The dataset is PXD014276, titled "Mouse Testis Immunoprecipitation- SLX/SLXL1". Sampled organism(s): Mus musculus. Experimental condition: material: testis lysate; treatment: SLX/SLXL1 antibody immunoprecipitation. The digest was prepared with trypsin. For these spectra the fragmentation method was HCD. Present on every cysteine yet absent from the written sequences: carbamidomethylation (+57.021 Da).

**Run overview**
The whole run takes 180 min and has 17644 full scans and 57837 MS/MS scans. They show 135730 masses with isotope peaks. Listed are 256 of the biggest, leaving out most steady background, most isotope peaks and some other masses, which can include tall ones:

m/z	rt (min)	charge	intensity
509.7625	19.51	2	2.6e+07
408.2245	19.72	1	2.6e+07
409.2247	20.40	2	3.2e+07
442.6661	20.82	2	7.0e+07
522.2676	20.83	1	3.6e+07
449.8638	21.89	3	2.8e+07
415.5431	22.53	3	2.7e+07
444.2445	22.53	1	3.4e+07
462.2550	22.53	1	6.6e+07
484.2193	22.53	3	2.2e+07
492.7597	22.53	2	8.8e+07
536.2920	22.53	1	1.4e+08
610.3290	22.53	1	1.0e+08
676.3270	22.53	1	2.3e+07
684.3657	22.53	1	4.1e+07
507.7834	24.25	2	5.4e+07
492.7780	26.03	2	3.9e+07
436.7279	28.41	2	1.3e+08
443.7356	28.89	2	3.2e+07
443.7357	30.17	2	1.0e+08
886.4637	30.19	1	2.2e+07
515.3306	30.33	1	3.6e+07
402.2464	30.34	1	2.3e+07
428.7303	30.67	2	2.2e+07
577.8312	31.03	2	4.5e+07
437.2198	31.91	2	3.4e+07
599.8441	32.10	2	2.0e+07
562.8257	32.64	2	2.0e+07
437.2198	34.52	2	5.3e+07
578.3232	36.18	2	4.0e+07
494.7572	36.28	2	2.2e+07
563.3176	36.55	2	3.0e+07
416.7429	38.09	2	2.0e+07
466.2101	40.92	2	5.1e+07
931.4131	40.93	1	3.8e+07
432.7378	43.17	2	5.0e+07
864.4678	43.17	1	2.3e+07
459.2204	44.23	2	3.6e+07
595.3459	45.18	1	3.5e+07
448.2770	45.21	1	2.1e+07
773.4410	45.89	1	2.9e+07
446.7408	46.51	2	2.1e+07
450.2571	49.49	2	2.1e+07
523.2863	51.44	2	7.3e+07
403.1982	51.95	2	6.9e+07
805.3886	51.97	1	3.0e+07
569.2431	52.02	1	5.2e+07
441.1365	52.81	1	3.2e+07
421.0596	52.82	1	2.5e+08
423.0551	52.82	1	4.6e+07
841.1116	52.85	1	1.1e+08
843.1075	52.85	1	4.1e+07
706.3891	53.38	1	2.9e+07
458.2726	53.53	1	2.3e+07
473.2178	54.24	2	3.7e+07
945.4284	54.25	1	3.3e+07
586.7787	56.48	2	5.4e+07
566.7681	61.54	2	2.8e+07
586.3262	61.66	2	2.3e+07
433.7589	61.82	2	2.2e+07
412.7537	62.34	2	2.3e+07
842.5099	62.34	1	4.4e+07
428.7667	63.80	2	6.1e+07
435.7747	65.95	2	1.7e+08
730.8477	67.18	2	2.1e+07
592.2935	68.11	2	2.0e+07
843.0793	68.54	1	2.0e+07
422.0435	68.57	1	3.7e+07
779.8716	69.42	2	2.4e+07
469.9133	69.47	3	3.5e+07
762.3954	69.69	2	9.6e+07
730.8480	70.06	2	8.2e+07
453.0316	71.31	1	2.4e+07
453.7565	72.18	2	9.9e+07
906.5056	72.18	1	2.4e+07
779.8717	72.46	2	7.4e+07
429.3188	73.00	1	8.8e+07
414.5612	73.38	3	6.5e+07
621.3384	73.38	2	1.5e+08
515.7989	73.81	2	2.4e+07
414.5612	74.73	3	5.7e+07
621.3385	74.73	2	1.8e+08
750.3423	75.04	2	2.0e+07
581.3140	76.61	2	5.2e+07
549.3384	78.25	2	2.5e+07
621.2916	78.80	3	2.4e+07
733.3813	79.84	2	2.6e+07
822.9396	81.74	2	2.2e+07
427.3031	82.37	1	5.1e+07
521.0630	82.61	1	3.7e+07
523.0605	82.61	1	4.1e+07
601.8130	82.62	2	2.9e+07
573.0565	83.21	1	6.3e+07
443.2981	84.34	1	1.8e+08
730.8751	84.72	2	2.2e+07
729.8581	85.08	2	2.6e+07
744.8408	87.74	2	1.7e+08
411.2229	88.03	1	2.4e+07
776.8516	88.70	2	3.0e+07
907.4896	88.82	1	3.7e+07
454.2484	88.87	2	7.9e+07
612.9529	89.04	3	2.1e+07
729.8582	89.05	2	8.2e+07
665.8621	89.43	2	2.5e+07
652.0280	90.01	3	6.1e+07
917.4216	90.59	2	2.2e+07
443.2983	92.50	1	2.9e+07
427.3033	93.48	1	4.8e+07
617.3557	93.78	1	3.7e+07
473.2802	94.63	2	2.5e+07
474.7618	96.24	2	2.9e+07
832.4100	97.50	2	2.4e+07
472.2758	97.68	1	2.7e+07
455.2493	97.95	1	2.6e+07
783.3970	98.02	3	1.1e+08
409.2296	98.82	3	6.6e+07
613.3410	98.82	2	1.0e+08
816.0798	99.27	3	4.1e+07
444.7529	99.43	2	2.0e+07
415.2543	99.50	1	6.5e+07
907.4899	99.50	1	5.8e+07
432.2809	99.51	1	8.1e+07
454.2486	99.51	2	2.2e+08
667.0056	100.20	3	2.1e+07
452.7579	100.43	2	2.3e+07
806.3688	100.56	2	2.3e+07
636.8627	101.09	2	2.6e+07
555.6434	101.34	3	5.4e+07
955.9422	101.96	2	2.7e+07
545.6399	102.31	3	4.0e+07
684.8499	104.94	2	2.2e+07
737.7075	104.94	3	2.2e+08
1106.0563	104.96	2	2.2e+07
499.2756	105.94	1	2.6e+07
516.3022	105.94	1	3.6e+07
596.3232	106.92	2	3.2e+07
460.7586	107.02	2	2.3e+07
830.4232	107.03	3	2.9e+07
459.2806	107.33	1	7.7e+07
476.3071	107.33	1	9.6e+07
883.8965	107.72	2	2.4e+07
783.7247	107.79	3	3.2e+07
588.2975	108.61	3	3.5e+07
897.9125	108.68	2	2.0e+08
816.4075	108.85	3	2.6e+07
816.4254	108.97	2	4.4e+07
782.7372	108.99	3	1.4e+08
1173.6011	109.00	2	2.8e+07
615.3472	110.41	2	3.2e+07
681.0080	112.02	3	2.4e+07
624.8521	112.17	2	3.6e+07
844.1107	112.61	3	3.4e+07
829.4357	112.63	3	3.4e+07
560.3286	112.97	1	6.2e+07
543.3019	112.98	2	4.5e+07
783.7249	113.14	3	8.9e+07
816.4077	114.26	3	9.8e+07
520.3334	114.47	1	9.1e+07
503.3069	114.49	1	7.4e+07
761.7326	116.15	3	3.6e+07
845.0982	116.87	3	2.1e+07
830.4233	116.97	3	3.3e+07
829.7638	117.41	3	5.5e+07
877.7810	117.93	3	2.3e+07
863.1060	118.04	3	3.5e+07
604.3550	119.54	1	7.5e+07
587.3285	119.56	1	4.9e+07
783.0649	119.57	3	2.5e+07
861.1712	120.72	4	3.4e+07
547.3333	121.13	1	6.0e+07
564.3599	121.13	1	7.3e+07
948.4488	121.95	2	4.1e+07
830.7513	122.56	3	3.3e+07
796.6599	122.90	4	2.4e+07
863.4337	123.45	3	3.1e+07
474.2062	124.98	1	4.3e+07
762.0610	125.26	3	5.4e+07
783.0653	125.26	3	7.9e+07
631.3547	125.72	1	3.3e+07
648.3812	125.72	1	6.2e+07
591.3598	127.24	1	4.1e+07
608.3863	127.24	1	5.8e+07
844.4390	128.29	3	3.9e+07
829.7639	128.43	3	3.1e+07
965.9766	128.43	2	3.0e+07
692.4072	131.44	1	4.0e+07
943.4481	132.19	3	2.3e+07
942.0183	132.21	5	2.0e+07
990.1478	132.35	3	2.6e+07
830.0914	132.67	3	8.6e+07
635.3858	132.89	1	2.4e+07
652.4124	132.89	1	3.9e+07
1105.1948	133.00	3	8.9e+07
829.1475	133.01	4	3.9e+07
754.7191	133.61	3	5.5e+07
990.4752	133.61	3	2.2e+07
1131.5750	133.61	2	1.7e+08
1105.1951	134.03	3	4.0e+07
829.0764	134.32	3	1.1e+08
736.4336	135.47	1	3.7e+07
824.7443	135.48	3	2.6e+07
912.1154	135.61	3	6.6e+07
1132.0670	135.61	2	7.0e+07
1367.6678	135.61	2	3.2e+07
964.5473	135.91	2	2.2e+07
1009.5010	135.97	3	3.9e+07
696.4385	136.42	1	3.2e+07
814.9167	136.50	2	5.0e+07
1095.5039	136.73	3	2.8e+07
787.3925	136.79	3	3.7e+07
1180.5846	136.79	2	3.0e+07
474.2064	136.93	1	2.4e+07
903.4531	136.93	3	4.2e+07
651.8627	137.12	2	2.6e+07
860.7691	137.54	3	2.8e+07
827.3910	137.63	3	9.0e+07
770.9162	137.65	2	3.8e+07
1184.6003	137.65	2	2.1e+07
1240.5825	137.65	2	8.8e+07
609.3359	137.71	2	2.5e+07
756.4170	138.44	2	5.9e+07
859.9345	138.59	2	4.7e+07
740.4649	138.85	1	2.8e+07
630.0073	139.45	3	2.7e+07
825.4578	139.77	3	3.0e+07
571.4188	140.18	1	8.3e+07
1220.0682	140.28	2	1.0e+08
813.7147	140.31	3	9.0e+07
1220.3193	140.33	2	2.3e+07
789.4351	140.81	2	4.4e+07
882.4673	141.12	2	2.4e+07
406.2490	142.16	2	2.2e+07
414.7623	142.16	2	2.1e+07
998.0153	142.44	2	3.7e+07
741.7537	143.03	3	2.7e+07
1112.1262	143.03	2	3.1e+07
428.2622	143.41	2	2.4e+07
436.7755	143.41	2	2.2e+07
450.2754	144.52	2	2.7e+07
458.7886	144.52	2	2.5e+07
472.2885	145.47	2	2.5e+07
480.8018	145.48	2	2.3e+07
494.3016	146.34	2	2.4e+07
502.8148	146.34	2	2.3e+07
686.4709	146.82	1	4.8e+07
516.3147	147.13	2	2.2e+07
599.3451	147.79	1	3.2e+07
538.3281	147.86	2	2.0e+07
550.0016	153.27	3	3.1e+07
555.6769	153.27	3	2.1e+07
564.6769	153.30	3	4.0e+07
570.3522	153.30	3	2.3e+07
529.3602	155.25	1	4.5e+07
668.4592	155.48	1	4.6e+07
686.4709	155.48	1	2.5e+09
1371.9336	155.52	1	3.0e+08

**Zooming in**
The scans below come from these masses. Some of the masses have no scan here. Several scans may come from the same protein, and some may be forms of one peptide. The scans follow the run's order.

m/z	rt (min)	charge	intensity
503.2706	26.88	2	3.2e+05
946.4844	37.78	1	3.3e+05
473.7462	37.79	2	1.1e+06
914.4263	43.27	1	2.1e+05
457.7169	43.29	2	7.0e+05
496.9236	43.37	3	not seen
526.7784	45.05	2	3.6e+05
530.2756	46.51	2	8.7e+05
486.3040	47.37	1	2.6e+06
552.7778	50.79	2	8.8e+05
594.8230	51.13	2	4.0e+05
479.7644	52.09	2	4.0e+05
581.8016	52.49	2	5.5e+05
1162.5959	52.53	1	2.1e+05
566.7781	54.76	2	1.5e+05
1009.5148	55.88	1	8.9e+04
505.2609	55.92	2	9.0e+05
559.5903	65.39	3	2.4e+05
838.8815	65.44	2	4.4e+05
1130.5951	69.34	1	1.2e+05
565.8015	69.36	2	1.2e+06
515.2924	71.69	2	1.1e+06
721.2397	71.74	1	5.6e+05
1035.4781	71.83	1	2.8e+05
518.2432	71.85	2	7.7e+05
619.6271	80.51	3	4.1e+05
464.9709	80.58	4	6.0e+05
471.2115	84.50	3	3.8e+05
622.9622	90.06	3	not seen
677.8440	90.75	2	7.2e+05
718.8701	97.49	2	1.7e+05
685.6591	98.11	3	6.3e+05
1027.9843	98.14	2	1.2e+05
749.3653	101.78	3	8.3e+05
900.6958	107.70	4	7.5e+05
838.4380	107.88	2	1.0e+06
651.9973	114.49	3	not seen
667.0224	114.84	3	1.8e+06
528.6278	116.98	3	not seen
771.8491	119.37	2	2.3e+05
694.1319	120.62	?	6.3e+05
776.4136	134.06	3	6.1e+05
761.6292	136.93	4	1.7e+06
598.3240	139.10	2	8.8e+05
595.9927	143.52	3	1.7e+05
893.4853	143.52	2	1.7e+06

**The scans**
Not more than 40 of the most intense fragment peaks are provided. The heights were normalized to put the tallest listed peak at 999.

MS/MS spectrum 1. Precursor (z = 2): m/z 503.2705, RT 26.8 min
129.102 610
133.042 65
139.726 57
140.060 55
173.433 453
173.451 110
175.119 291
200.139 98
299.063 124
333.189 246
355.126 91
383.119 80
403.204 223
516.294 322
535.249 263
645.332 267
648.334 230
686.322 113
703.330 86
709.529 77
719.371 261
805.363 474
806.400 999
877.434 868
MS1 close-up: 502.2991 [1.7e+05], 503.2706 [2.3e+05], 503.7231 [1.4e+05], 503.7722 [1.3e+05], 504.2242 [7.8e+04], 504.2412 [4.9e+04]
Proposed sequence: KASALSDASR 99%
Source protein: TBC1 domain family member 31 (Tbc1d31, Q6NXY1)
Annotation:
175.119  y1+
200.139  b2+
333.189  y3+
535.249  y5+
648.334  y6+
719.371  y7+
806.400  y8+
877.434  y9+

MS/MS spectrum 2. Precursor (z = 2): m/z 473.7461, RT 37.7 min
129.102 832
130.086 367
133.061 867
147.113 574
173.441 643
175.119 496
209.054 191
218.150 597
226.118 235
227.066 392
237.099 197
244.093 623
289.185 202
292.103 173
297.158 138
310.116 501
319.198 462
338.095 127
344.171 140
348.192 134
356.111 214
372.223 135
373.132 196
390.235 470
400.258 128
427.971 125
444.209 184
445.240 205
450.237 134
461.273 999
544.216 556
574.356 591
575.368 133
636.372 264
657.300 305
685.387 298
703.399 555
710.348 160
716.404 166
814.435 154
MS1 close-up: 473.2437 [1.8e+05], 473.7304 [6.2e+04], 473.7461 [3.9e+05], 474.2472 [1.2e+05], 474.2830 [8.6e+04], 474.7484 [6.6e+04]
Proposed sequence: DQEIAATAK 99%
Source protein: TBC1 domain family member 31 (Tbc1d31, Q6NXY1)
Annotation:
129.102  y1-H2O+
130.086  y1-NH3+
147.113  y1+
218.150  y2+
227.066  b2-NH3+
244.093  b2+
319.198  y3+
356.111  b3-NH3+
372.223  y4-H2O+
373.132  b3+
390.235  y4+
461.273  y5+
574.356  y6+
685.387  y7-H2O+
703.399  y7+
814.435  y8-NH3+

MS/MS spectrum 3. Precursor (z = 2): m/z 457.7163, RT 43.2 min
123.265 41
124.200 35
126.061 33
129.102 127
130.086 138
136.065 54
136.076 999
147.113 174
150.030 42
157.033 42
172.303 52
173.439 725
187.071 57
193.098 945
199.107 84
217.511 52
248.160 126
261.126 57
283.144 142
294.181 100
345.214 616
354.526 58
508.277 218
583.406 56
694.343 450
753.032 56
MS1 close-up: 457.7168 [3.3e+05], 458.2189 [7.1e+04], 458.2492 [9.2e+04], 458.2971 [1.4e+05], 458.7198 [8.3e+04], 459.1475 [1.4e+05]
Proposed sequence: GYGEYPTK 99%
Source protein: TBC1 domain family member 31 (Tbc1d31, Q6NXY1)
Annotation:
129.102  y1-H2O+
130.086  y1-NH3+
136.076  immonium Y
147.113  y1+
187.071  int. GE
193.098  a2+
199.107  int. PT
248.160  y2+
261.126  int. YP
345.214  y3+
508.277  y4+
694.343  y6+

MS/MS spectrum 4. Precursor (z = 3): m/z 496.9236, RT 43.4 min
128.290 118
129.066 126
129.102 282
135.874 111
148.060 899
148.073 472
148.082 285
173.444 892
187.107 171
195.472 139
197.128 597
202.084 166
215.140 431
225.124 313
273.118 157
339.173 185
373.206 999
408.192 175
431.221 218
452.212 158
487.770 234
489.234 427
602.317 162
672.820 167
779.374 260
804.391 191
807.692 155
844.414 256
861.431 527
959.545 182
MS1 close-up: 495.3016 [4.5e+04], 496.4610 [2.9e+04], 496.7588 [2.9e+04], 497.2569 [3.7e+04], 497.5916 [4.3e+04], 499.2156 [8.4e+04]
Proposed sequence: ELNSAIGTSKDPEK 60%
Source protein: L-lactate dehydrogenase (Ldhal6b, Q8BVP2), if the peptide is right
Annotation:
129.102  y1-H2O+
187.107  y3++
215.140  a2+
225.124  b2-H2O+
273.118  int. NSA
339.173  b3-H2O+
373.206  y3+
431.221  y8++
487.770  y9++
844.414  y8-NH3+
861.431  y8+

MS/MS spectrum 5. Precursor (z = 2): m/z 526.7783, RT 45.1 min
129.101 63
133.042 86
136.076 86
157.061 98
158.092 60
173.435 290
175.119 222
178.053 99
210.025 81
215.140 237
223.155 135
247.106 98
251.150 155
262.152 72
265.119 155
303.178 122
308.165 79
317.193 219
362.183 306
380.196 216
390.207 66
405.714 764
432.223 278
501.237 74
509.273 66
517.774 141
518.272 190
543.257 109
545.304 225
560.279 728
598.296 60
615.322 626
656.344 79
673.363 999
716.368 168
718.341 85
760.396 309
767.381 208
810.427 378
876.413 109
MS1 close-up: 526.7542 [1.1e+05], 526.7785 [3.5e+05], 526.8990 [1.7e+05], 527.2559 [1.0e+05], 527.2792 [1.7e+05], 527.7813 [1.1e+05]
Proposed sequence: EIHLQDAAR 99%
Source protein: TBC1 domain family member 31 (Tbc1d31, Q6NXY1)
Annotation:
158.092  y1-NH3+
175.119  y1+
215.140  a2+
223.155  int. IH-CO
251.150  int. IH
317.193  y3+
362.183  b3-H2O+
380.196  b3+
405.714  y7++
432.223  y4+
517.774  parent-H2O++
543.257  y5-NH3+
560.279  y5+
656.344  y6-NH3+
673.363  y6+
810.427  y7+

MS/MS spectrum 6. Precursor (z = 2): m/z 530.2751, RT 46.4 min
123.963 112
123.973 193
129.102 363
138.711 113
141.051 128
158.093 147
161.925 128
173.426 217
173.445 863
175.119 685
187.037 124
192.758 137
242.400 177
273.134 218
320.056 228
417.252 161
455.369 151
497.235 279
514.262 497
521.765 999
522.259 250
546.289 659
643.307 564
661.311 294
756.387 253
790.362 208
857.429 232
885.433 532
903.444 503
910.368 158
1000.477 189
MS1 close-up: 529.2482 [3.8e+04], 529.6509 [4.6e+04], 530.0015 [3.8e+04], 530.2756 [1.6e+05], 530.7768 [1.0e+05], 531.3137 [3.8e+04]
Proposed sequence: RLEDEIER 99%
Source protein: TBC1 domain family member 31 (Tbc1d31, Q6NXY1)
Annotation:
158.093  y1-NH3+
175.119  y1+
417.252  y3+
497.235  b4-NH3+
514.262  b4+
521.765  parent-NH3++
546.289  y4+
643.307  b5+
661.311  y5+
756.387  b6+
790.362  y6+
885.433  b7+
903.444  y7+

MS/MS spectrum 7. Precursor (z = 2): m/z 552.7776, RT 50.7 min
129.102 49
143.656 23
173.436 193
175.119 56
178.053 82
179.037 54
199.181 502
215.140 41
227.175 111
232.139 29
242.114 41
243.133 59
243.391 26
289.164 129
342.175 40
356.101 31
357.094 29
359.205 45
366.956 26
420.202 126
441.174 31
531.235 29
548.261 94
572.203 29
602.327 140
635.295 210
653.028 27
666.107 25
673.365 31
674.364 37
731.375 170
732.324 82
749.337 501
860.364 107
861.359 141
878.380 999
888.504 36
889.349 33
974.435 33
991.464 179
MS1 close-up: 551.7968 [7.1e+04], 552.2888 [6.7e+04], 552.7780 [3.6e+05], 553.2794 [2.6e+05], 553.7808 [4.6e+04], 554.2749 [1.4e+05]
Proposed sequence: LLENSQMGGR 99%
Source protein: TBC1 domain family member 31 (Tbc1d31, Q6NXY1)
Annotation:
175.119  y1+
199.181  a2+
215.140  int. LE-CO
227.175  b2+
232.139  y2+
243.133  int. LE
289.164  y3+
420.202  y4+
531.235  y5-NH3+
548.261  y5+
635.295  y6+
749.337  y7+
860.364  y8-H2O+
861.359  y8-NH3+
878.380  y8+
974.435  y9-NH3+
991.464  y9+

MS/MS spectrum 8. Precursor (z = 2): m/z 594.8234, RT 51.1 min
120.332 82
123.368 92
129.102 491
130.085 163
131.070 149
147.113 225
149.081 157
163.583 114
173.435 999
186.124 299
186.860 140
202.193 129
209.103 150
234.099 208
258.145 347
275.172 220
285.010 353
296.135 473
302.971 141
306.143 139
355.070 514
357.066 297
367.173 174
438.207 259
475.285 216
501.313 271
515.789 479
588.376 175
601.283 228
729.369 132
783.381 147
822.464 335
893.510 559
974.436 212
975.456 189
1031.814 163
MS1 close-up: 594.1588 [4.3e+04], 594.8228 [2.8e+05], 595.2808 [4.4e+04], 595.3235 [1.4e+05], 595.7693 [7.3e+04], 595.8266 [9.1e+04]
Proposed sequence: GTHAAYLSLQK 99%
Source protein: TBC1 domain family member 31 (Tbc1d31, Q6NXY1)
Annotation:
129.102  y1-H2O+
130.085  y1-NH3+
147.113  y1+
209.103  int. HA
258.145  y2-NH3+
275.172  y2+
296.135  b3+
306.143  int. AAY
367.173  b4+
438.207  b5+
475.285  y4+
515.789  y9++
588.376  y5+
783.381  b8-H2O+
822.464  y7+
893.510  y8+

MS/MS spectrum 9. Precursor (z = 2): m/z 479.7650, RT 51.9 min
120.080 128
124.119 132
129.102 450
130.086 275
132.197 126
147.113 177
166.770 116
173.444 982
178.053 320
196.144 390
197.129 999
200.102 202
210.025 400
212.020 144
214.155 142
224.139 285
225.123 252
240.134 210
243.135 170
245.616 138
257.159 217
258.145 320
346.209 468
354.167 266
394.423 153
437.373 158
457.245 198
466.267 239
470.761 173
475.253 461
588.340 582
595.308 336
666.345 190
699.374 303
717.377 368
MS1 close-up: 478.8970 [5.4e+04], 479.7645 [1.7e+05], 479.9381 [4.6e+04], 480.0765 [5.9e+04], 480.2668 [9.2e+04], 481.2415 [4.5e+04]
Proposed sequence: QLELEAQK 99%
Source protein: TBC1 domain family member 31 (Tbc1d31, Q6NXY1)
Annotation:
129.102  y1-H2O+
130.086  y1-NH3+
147.113  y1+
200.102  int. AQ
214.155  a2+
224.139  b2-H2O+
225.123  b2-NH3+
243.135  int. LE
257.159  y2-H2O+
258.145  y2-NH3+
346.209  y3+
354.167  b3-NH3+
457.245  y4-H2O+
466.267  b4-H2O+
470.761  parent-H2O++
475.253  y4+
588.340  y5+
595.308  b5-H2O+
666.345  b6-H2O+
699.374  y6-H2O+
717.377  y6+

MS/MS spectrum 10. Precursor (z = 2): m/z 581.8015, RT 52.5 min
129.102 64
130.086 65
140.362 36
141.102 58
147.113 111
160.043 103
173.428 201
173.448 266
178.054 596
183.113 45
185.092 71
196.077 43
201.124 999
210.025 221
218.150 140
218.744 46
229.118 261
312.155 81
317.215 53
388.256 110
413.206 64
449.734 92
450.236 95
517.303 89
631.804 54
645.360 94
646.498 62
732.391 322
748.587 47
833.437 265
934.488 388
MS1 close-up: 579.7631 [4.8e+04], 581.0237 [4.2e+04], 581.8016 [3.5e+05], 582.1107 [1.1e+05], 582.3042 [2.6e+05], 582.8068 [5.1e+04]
Proposed sequence: DLTTSQEAVAK 99%
Source protein: TBC1 domain family member 31 (Tbc1d31, Q6NXY1)
Annotation:
129.102  y1-H2O+
130.086  y1-NH3+
147.113  y1+
201.124  a2+
218.150  y2+
229.118  b2+
312.155  b3-H2O+
317.215  y3+
388.256  y4+
413.206  b4-H2O+
517.303  y5+
645.360  y6+
732.391  y7+
833.437  y8+
934.488  y9+

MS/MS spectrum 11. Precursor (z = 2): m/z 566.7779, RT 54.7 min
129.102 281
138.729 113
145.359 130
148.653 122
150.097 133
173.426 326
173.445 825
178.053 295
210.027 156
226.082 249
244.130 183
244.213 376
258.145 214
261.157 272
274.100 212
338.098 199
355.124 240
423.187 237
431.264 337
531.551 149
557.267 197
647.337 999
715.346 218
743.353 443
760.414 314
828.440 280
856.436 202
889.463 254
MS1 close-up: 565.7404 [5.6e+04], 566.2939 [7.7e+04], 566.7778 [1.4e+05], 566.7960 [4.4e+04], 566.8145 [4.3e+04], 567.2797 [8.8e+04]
Proposed sequence: ENELSEGLNK 99%
Source protein: TBC1 domain family member 31 (Tbc1d31, Q6NXY1)
Annotation:
129.102  y1-H2O+
226.082  b2-H2O+
244.130  y2-NH3+
261.157  y2+
355.124  b3-H2O+
431.264  y4+
647.337  y6+
760.414  y7+
889.463  y8+

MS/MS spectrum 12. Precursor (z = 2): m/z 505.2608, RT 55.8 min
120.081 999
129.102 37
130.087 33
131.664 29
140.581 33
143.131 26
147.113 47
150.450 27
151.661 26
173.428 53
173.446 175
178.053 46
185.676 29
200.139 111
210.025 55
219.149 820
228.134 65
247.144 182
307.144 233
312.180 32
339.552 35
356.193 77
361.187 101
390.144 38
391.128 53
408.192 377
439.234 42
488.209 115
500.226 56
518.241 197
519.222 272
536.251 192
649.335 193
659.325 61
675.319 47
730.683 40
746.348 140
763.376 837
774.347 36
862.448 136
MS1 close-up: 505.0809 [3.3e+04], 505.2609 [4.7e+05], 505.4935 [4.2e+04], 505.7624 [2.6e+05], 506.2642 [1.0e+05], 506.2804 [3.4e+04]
Proposed sequence: FVNIQTCK 99%
Source protein: TBC1 domain family member 31 (Tbc1d31, Q6NXY1)
Annotation:
120.081  immonium F
129.102  y1-H2O+
130.087  y1-NH3+
147.113  y1+
200.139  int. NI-CO
219.149  a2+
228.134  int. NI
247.144  b2+
307.144  y2+
356.193  int. NIQ
361.187  b3+
390.144  int. QTC
408.192  y3+
518.241  y4-H2O+
519.222  y4-NH3+
536.251  y4+
649.335  y5+
746.348  y6-NH3+
763.376  y6+
862.448  y7+

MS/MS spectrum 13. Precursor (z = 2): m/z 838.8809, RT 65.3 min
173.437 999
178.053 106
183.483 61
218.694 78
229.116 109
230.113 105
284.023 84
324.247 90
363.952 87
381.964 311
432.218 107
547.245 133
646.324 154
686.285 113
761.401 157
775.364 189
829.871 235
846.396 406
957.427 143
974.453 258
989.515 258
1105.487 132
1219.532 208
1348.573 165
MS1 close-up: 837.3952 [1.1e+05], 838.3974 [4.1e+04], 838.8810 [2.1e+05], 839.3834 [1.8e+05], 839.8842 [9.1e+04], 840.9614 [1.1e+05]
Proposed sequence: QTVENMQAEVDEQR 99%
Source protein: TBC1 domain family member 31 (Tbc1d31, Q6NXY1)
Annotation:
229.116  int. VE
230.113  b2+
432.218  y3+
547.245  y4+
646.324  y5+
686.285  b6-NH3+
775.364  y6+
829.871  parent-H2O++
846.396  y7+
957.427  y8-NH3+
974.453  y8+
1105.487  y9+
1219.532  y10+
1348.573  y11+

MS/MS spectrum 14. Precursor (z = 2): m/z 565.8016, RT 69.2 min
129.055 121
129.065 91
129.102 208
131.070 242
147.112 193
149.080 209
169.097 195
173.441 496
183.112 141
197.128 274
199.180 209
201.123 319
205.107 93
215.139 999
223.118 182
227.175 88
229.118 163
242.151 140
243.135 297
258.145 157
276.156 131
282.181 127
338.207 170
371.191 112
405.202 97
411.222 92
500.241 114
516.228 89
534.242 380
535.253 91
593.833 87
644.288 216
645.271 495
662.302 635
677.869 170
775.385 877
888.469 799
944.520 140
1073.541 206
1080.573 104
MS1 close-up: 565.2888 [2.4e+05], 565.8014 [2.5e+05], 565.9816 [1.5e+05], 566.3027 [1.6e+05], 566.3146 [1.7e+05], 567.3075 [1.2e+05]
Proposed sequence: EILLQEEEK 99%
Source protein: TBC1 domain family member 31 (Tbc1d31, Q6NXY1)
Annotation:
129.102  y1-H2O+
147.112  y1+
199.180  int. IL-CO
215.139  a2+
227.175  int. IL
242.151  int. LQ
243.135  b2+
258.145  y2-H2O+
276.156  y2+
338.207  b3-H2O+
371.191  int. LQE
405.202  y3+
516.228  y4-H2O+
534.242  y4+
644.288  y5-H2O+
645.271  y5-NH3+
662.302  y5+
775.385  y6+
888.469  y7+

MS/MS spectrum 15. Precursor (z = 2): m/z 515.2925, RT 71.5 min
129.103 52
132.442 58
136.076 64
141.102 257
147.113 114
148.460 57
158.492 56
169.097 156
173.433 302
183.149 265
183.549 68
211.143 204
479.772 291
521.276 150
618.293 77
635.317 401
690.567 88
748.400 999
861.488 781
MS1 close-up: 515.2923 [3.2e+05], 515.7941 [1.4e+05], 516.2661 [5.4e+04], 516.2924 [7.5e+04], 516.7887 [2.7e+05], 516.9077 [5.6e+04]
Proposed sequence: APLLNCTLK 99%
Source protein: TBC1 domain family member 31 (Tbc1d31, Q6NXY1)
Annotation:
129.103  y1-H2O+
141.102  a2+
147.113  y1+
169.097  b2+
183.149  int. PL-CO
211.143  int. PL
479.772  y8++
521.276  y4+
618.293  y5-NH3+
635.317  y5+
748.400  y6+
861.488  y7+

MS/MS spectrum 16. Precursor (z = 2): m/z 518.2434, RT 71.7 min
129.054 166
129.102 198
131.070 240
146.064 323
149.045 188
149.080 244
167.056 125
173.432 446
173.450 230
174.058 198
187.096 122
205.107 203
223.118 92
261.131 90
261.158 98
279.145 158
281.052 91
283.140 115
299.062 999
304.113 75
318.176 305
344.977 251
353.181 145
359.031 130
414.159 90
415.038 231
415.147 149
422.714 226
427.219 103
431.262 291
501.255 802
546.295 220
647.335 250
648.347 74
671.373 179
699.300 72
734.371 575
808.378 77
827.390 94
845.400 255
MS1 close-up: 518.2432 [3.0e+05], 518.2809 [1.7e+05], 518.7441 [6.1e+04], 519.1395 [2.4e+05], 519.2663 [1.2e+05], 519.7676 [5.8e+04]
Proposed sequence: [+42.0106]-MQSTDLGNK 99%
Source protein: TBC1 domain family member 31 (Tbc1d31, Q6NXY1)
Annotation:
129.102  y1-H2O+
146.064  a1+
174.058  b1+
261.158  y2+
304.113  int. STD
318.176  y3+
422.714  y8-H2O++
431.262  y4+
546.295  y5+
647.335  y6+
734.371  y7+
845.400  y8-NH3+

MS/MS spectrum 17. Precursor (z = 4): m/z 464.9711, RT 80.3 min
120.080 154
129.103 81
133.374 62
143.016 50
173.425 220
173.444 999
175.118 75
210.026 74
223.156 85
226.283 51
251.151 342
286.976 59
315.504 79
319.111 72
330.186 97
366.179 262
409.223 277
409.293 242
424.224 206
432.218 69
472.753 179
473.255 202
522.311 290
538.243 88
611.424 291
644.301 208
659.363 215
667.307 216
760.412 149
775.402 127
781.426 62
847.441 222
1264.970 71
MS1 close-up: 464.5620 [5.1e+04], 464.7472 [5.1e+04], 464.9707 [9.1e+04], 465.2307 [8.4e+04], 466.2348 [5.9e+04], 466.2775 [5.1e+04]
Proposed sequence: LHDVSDMDPSTHIFSR 99%
Source protein: TBC1 domain family member 31 (Tbc1d31, Q6NXY1)
Annotation:
120.080  immonium F
175.118  y1+
223.156  a2+
251.151  b2+
315.504  y8+++
330.186  y5++
366.179  b3+
409.223  y3+
424.224  y7++
472.753  y8++
473.255  y8++ iso1
522.311  y4+
644.301  y11-H2O++
659.363  y5+
667.307  b6+
760.412  y6+
847.441  y7+

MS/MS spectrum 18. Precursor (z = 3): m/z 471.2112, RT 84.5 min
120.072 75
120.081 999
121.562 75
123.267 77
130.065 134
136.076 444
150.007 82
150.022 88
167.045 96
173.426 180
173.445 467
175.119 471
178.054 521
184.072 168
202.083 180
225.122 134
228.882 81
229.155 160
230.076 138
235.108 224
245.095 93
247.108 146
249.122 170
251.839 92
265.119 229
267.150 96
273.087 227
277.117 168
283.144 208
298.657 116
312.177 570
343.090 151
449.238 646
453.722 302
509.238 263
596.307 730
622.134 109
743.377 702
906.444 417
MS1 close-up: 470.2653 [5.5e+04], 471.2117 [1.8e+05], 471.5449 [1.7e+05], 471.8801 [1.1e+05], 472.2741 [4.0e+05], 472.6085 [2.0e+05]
Proposed sequence: NDFEYFFHHR 99%
Source protein: TBC1 domain family member 31 (Tbc1d31, Q6NXY1)
Annotation:
120.081  immonium F
136.076  immonium Y
175.119  y1+
202.083  a2+
225.122  y3++
230.076  b2+
249.122  int. FE-CO
277.117  int. FE
298.657  y4++
312.177  y2+
449.238  y3+
453.722  y6++
509.238  y7-H2O++
596.307  y4+
743.377  y5+
906.444  y6+

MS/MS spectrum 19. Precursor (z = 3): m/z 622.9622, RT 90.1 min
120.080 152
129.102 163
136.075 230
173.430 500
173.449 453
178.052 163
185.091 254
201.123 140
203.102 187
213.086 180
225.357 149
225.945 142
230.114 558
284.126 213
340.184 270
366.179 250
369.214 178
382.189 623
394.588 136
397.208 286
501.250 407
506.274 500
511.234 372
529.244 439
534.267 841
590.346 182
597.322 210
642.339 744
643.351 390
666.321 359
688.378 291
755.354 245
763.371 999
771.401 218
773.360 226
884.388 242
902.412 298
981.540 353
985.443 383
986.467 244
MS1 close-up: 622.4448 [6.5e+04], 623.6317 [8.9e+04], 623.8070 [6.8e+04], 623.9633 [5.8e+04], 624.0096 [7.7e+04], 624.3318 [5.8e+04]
Proposed sequence: EVYHLMETTPADIHPN 90%
Source protein: TBC1 domain family member 31 (Tbc1d31, Q6NXY1)
Annotation:
136.075  immonium Y
185.091  int. TT-H2O
201.123  a2+
203.102  int. TT
213.086  y2-NH3+
230.114  y2+
284.126  int. PAD
366.179  int. DIH
382.189  y7++
397.208  int. PADI
511.234  b4-H2O+
529.244  b4+
534.267  int. PADIH
666.321  y6+
755.354  b6-H2O+
763.371  y7+
773.360  b6+
884.388  b7-H2O+
902.412  b7+
985.443  b8-H2O+

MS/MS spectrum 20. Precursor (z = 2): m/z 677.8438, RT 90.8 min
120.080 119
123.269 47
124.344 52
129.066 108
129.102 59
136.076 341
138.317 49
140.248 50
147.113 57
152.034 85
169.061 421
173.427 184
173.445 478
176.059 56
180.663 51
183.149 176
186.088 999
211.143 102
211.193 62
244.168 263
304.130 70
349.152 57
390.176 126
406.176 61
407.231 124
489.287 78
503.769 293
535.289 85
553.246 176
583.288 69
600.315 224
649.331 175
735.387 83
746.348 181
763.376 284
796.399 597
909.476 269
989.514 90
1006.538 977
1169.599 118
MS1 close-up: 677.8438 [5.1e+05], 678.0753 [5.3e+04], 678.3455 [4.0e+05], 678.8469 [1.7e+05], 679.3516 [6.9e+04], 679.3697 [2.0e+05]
Proposed sequence: GQYPIFNQYPK 99%
Source protein: TBC1 domain family member 31 (Tbc1d31, Q6NXY1)
Annotation:
120.080  immonium F
129.102  y1-H2O+
136.076  immonium Y
147.113  y1+
169.061  b2-NH3+
183.149  int. PI-CO
186.088  b2+
211.143  int. PI
244.168  y2+
349.152  b3+
390.176  int. FNQ
407.231  y3+
503.769  y8++
535.289  y4+
600.315  int. PIFNQ
649.331  y5+
763.376  int. PIFNQY
796.399  y6+
909.476  y7+
989.514  y8-NH3+
1006.538  y8+
1169.599  y9+

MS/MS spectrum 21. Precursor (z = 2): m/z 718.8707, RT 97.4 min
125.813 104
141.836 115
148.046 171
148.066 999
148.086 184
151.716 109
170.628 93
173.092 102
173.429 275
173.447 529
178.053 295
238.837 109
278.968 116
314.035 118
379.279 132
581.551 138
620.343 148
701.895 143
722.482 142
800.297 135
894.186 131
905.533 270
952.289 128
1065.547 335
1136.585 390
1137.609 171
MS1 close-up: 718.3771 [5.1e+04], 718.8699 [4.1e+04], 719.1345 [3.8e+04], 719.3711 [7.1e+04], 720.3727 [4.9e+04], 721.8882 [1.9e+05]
Proposed sequence: TAQACTALAFNLR 90%
Source protein: TBC1 domain family member 31 (Tbc1d31, Q6NXY1)
Annotation:
173.092  b2+
620.343  y5+
905.533  y8+
1065.547  y9+
1136.585  y10+

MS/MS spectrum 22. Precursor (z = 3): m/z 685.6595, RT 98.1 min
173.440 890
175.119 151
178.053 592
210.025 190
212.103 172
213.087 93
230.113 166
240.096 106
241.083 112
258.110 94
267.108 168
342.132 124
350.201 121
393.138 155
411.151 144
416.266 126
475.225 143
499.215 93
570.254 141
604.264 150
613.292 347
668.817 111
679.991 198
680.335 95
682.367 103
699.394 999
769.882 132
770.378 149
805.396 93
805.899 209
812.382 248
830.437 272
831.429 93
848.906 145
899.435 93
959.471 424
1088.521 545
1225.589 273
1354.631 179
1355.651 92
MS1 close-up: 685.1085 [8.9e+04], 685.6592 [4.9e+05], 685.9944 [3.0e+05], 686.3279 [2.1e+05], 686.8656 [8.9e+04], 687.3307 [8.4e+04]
Proposed sequence: QETSAALEHEEMPWLQR 99%
Source protein: TBC1 domain family member 31 (Tbc1d31, Q6NXY1)
Annotation:
175.119  y1+
230.113  a2+
240.096  b2-H2O+
241.083  b2-NH3+
258.110  b2+
267.108  int. EH
342.132  b3-NH3+
350.201  y5++
416.266  y3+
475.225  b9-H2O++
499.215  b5-H2O+
570.254  b6-H2O+
604.264  b11-H2O++
613.292  y9++
668.817  y10-H2O++
679.991  parent-NH3+++
682.367  y5-NH3+
699.394  y5+
769.882  y12++
770.378  y12++ iso1
805.396  y13++
812.382  b8-H2O+
830.437  y6+
848.906  y14++
899.435  y15++
959.471  y7+
1088.521  y8+
1225.589  y9+
1354.631  y10+

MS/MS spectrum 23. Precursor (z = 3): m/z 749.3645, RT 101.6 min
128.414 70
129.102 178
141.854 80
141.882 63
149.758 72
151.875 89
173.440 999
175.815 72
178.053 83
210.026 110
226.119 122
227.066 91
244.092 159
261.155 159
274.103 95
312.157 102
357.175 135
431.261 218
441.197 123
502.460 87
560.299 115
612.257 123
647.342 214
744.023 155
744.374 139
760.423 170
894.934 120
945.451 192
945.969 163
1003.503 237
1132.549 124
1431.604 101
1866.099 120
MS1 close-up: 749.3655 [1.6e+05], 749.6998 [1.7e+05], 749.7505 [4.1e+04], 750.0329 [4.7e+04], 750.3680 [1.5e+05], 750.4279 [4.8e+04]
Compared with scan 11, this peptide measures about 1113.53 Da heavier. Recurring here: scan 11's y2+, y4+, y6+ and y7+.
Proposed sequence: QDLTGDLENKENELSEGLNK 99%
Source protein: TBC1 domain family member 31 (Tbc1d31, Q6NXY1)
Annotation:
129.102  y1-H2O+
227.066  b2-NH3+
244.092  b2+
261.155  y2+
274.103  int. TGD
357.175  b3+
431.261  y4+
441.197  b4-NH3+
560.299  y5+
612.257  b6-H2O+
647.342  y6+
760.423  y7+
894.934  y16++
945.451  y17++
1003.503  y9+
1132.549  y10+

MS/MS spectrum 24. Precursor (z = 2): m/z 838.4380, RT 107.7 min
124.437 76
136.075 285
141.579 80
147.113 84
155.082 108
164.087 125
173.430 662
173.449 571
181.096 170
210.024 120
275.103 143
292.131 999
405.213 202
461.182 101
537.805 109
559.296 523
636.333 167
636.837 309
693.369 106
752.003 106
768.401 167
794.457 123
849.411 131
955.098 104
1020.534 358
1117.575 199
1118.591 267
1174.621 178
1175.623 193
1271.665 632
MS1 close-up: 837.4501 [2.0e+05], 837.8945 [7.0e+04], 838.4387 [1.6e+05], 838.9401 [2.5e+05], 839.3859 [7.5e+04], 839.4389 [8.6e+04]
Proposed sequence: YQLPGPPEGSNILYK 90%
Source protein: TBC1 domain family member 31 (Tbc1d31, Q6NXY1)
Annotation:
136.075  immonium Y
147.113  y1+
155.082  int. PG
275.103  b2-NH3+
292.131  b2+
405.213  b3+
559.296  b5+
636.333  y12++
1020.534  y9+
1117.575  y10+
1174.621  y11+
1175.623  y11+ iso1
1271.665  y12+

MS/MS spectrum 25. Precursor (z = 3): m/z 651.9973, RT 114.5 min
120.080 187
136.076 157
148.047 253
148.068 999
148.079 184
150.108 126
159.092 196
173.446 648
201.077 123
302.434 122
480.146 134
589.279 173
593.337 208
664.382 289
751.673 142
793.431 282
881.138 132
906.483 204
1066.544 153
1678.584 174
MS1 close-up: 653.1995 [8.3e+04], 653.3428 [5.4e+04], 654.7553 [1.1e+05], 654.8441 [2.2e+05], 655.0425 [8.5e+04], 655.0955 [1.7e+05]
Proposed sequence: SNHLHLWCLEATGLFR 90%
Source protein: TBC1 domain family member 31 (Tbc1d31, Q6NXY1)
Annotation:
120.080  immonium F
159.092  immonium W
589.279  b5+
593.337  y5+
664.382  y6+
793.431  y7+
1066.544  y9+

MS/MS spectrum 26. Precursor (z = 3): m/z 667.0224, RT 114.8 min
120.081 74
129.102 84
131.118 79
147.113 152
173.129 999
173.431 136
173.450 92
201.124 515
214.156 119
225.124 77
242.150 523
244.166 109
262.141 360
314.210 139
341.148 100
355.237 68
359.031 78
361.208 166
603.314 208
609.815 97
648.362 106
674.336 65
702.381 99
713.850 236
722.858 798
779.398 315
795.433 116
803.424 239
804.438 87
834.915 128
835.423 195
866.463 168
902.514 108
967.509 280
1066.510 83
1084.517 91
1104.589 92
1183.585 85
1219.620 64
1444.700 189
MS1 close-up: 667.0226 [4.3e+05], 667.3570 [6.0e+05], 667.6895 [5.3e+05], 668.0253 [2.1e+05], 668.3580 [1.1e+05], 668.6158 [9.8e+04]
Proposed sequence: SLLQLPENHTAFSSLVDK 99%
Source protein: TBC1 domain family member 31 (Tbc1d31, Q6NXY1)
Annotation:
120.081  immonium F
129.102  y1-H2O+
147.113  y1+
173.129  a2+
201.124  b2+
214.156  int. LQ-CO
242.150  int. LQ
262.141  y2+
314.210  b3+
341.148  int. PEN
355.237  int. LLQ
361.208  y3+
609.815  y11++
648.362  y6+
674.336  y12++
713.850  y13-H2O++
722.858  y13++
779.398  y14++
795.433  y7+
834.915  y15-NH3++
835.423  y15-NH3++ iso1
866.463  y8+
967.509  y9+
1104.589  y10+
1444.700  y13+

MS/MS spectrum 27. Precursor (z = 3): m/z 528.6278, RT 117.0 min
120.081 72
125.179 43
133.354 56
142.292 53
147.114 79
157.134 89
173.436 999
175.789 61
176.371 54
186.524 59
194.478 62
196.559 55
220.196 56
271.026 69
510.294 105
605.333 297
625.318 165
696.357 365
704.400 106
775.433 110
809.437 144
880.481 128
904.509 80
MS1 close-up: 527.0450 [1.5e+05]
Proposed sequence: KSEFLVALADYSIK 99%
Source protein: TBC1 domain family member 31 (Tbc1d31, Q6NXY1)
Annotation:
120.081  immonium F
147.114  y1+
510.294  y4+
605.333  b5+
625.318  y5+
696.357  y6+
704.400  b6+
775.433  b7+
809.437  y7+
880.481  y8+

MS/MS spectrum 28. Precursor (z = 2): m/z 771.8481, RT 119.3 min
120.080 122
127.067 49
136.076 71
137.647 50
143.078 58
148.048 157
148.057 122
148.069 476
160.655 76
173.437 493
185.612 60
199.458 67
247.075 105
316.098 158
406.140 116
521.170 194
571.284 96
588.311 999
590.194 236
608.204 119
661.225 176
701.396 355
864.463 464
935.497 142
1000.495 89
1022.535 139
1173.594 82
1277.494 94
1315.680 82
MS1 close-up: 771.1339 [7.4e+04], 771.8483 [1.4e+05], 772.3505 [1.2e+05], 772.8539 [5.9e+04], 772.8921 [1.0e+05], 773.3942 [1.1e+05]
Proposed sequence: [-17.0265]-QYMDSAYLPQTSR 99%
Source protein: TBC1 domain family member 31 (Tbc1d31, Q6NXY1)
Annotation:
136.076  immonium Y
247.075  int. MD
406.140  b3+
521.170  b4+
571.284  y5-NH3+
588.311  y5+
590.194  b5-H2O+
608.204  b5+
661.225  b6-H2O+
701.396  y6+
864.463  y7+
935.497  y8+
1022.535  y9+

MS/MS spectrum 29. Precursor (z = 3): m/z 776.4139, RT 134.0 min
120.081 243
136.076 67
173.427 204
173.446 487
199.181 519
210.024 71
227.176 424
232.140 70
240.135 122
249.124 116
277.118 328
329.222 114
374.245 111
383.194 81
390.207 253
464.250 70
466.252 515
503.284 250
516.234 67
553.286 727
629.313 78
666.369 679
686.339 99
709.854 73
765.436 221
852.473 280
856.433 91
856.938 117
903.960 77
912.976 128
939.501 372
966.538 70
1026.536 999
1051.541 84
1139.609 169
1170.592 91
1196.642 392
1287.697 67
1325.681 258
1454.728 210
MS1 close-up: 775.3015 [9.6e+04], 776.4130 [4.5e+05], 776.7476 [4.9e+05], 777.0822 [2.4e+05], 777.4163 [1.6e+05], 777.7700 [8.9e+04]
Proposed sequence: LLFEIGTVEEGISSSVISPHGR 99%
Source protein: TBC1 domain family member 31 (Tbc1d31, Q6NXY1)
Annotation:
120.081  immonium F
199.181  a2+
227.176  b2+
232.140  y2+
249.124  int. FE-CO
277.118  int. FE
374.245  b3+
466.252  y4+
503.284  b4+
553.286  y5+
666.369  y6+
765.436  y7+
852.473  y8+
856.433  y17++
856.938  y17++ iso1
903.960  y18-H2O++
912.976  y18++
939.501  y9+
1026.536  y10+
1139.609  y11+
1170.592  b11-H2O+
1196.642  y12+
1325.681  y13+
1454.728  y14+

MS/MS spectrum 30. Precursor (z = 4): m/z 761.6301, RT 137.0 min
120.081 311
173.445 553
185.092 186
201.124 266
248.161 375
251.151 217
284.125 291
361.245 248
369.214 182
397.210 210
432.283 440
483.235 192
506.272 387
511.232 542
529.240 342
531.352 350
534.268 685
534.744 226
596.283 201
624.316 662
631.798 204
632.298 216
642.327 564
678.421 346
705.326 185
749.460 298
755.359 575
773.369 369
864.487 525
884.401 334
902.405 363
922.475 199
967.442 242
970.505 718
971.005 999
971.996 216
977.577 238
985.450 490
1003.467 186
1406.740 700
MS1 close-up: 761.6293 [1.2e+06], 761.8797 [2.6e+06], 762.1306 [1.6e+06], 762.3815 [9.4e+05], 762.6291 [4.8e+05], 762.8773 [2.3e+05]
Against scan 19, this peptide measures about 1176.63 Da heavier. Recurring here: that scan's b4+, b6+ and b7+. Moved by the same mass, divided by the ion's charge: scan 19's y2+ to 1406.740 (y13+ here), y7++ to 970.505 (y18++ here).
Proposed sequence: EVYHLMETTPADIHPNSMLDAFVALTK 99%
Source protein: TBC1 domain family member 31 (Tbc1d31, Q6NXY1)
Annotation:
120.081  immonium F
201.124  a2+
248.161  y2+
251.151  int. HL
284.125  int. PAD
361.245  y3+
397.210  int. PADI
432.283  y4+
511.232  b4-H2O+
529.240  b4+
531.352  y5+
534.268  int. PADIH
624.316  b5-H2O+
642.327  b5+
678.421  y6+
749.460  y7+
755.359  b6-H2O+
773.369  b6+
864.487  y8+
884.401  b7-H2O+
902.405  b7+
970.505  y18++
971.005  y18++ iso1
977.577  y9+
985.450  b8-H2O+
1003.467  b8+
1406.740  y13+

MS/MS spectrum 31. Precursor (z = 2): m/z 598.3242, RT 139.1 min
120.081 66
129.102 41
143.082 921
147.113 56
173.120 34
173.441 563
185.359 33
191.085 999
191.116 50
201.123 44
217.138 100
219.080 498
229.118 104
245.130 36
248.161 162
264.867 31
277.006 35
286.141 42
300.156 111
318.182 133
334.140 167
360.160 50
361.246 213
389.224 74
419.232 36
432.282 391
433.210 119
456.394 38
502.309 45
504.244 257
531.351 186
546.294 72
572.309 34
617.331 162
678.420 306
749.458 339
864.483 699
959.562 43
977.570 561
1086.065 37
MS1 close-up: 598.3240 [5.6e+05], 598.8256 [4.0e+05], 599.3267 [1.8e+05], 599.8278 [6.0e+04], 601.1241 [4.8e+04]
Compared with scan 30, this peptide measures about 1847.86 Da lighter. Shared peaks include that scan's y2+, y3+, y4+, y5+, y6+, y7+, y8+ and y9+.
Proposed sequence: SMLDAFVALTK 99%
Source protein: TBC1 domain family member 31 (Tbc1d31, Q6NXY1)
Annotation:
120.081  immonium F
129.102  y1-H2O+
147.113  y1+
191.085  a2+
201.123  int. LD-CO
217.138  int. ML-CO
219.080  b2+
229.118  int. LD
245.130  int. ML
248.161  y2+
300.156  int. LDA
318.182  int. AFV
334.140  int. DAF
360.160  int. MLD
361.246  y3+
432.282  y4+
433.210  int. DAFV
531.351  y5+
546.294  y10-NH3++
678.420  y6+
749.458  y7+
864.483  y8+
959.562  y9-H2O+
977.570  y9+

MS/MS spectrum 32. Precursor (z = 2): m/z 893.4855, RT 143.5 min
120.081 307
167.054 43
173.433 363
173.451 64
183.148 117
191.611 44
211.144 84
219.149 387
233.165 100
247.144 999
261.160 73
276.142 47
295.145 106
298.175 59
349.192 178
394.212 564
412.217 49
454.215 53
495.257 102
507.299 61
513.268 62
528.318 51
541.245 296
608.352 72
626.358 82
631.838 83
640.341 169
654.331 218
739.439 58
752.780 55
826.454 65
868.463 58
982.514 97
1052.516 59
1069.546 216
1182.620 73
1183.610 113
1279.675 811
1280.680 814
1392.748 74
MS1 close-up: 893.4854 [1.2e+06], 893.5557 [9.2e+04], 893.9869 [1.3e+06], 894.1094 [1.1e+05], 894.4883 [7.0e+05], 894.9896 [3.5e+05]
Proposed sequence: VFFLPLSNTILSCFK 99%
Source protein: TBC1 domain family member 31 (Tbc1d31, Q6NXY1)
Annotation:
120.081  immonium F
183.148  int. LP-CO
211.144  int. LP
219.149  a2+
233.165  int. FL-CO
247.144  b2+
261.160  int. FL
295.145  int. FF
298.175  int. PLS
394.212  b3+
412.217  int. PLSN
454.215  y3+
507.299  b4+
513.268  int. PLSNT
541.245  y4+
640.341  y11++
654.331  y5+
868.463  y7+
982.514  y8+
1052.516  y9-NH3+
1069.546  y9+
1182.620  y10+
1279.675  y11+
1280.680  y11+ iso1
1392.748  y12+

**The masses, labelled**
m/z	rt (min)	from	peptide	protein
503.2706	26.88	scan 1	KASALSDASR	Tbc1d31
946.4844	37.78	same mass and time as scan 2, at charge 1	DQEIAATAK	Tbc1d31
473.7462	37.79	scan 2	DQEIAATAK	Tbc1d31
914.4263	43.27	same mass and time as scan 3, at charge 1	GYGEYPTK	Tbc1d31
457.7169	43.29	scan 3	GYGEYPTK	Tbc1d31
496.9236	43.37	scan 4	ELNSAIGTSKDPEK (uncertain)	Ldhal6b, if the peptide is right
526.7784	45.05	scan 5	EIHLQDAAR	Tbc1d31
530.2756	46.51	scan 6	RLEDEIER	Tbc1d31
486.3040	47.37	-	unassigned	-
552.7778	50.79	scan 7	LLENSQMGGR	Tbc1d31
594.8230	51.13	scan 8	GTHAAYLSLQK	Tbc1d31
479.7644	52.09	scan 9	QLELEAQK	Tbc1d31
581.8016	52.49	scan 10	DLTTSQEAVAK	Tbc1d31
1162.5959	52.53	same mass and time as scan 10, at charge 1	DLTTSQEAVAK	Tbc1d31
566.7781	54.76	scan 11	ENELSEGLNK	Tbc1d31
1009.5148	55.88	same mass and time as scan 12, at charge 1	FVNIQTCK	Tbc1d31
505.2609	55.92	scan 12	FVNIQTCK	Tbc1d31
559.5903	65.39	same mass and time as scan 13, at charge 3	QTVENMQAEVDEQR	Tbc1d31
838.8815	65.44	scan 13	QTVENMQAEVDEQR	Tbc1d31
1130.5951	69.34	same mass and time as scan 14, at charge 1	EILLQEEEK	Tbc1d31
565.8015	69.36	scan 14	EILLQEEEK	Tbc1d31
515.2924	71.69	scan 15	APLLNCTLK	Tbc1d31
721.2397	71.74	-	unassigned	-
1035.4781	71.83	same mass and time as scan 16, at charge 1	[+42.0106]-MQSTDLGNK	Tbc1d31
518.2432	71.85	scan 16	[+42.0106]-MQSTDLGNK	Tbc1d31
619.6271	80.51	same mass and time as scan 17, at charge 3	LHDVSDMDPSTHIFSR	Tbc1d31
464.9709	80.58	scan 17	LHDVSDMDPSTHIFSR	Tbc1d31
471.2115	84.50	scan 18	NDFEYFFHHR	Tbc1d31
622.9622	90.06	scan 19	EVYHLMETTPADIHPN	Tbc1d31
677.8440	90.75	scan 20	GQYPIFNQYPK	Tbc1d31
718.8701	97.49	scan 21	TAQACTALAFNLR	Tbc1d31
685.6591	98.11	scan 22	QETSAALEHEEMPWLQR	Tbc1d31
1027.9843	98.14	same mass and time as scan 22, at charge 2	QETSAALEHEEMPWLQR	Tbc1d31
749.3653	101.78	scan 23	QDLTGDLENKENELSEGLNK	Tbc1d31
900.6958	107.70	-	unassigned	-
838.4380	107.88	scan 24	YQLPGPPEGSNILYK	Tbc1d31
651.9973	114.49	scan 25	SNHLHLWCLEATGLFR	Tbc1d31
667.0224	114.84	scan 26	SLLQLPENHTAFSSLVDK	Tbc1d31
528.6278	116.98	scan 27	KSEFLVALADYSIK	Tbc1d31
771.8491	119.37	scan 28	[-17.0265]-QYMDSAYLPQTSR	Tbc1d31
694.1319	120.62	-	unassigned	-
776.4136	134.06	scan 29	LLFEIGTVEEGISSSVISPHGR	Tbc1d31
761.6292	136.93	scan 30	EVYHLMETTPADIHPNSMLDAFVALTK	Tbc1d31
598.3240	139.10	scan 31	SMLDAFVALTK	Tbc1d31
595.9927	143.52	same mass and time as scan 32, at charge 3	VFFLPLSNTILSCFK	Tbc1d31
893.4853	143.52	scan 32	VFFLPLSNTILSCFK	Tbc1d31

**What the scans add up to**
- Scans 1, 2, 3, 5, 6, 7, 8, 9, 10, 11, 12, 13, 14, 15, 16, 17, 18, 19, 20, 21, 22, 23, 24, 25, 26, 27, 28, 29, 30, 31 and 32: 31 peptides of TBC1 domain family member 31 (Tbc1d31, Q6NXY1). These scans cover residues 1-9, 82-94, 96-109, 174-188, 204-218, 235-250, 290-319, 393-412, 421-428, 436-464, 616-634, 645-682, 707-720, 742-750, 769-777, 794-801, 807-815, 821-828, 834-844, 867-876, 896-905 and 911-956 of its 996 residues.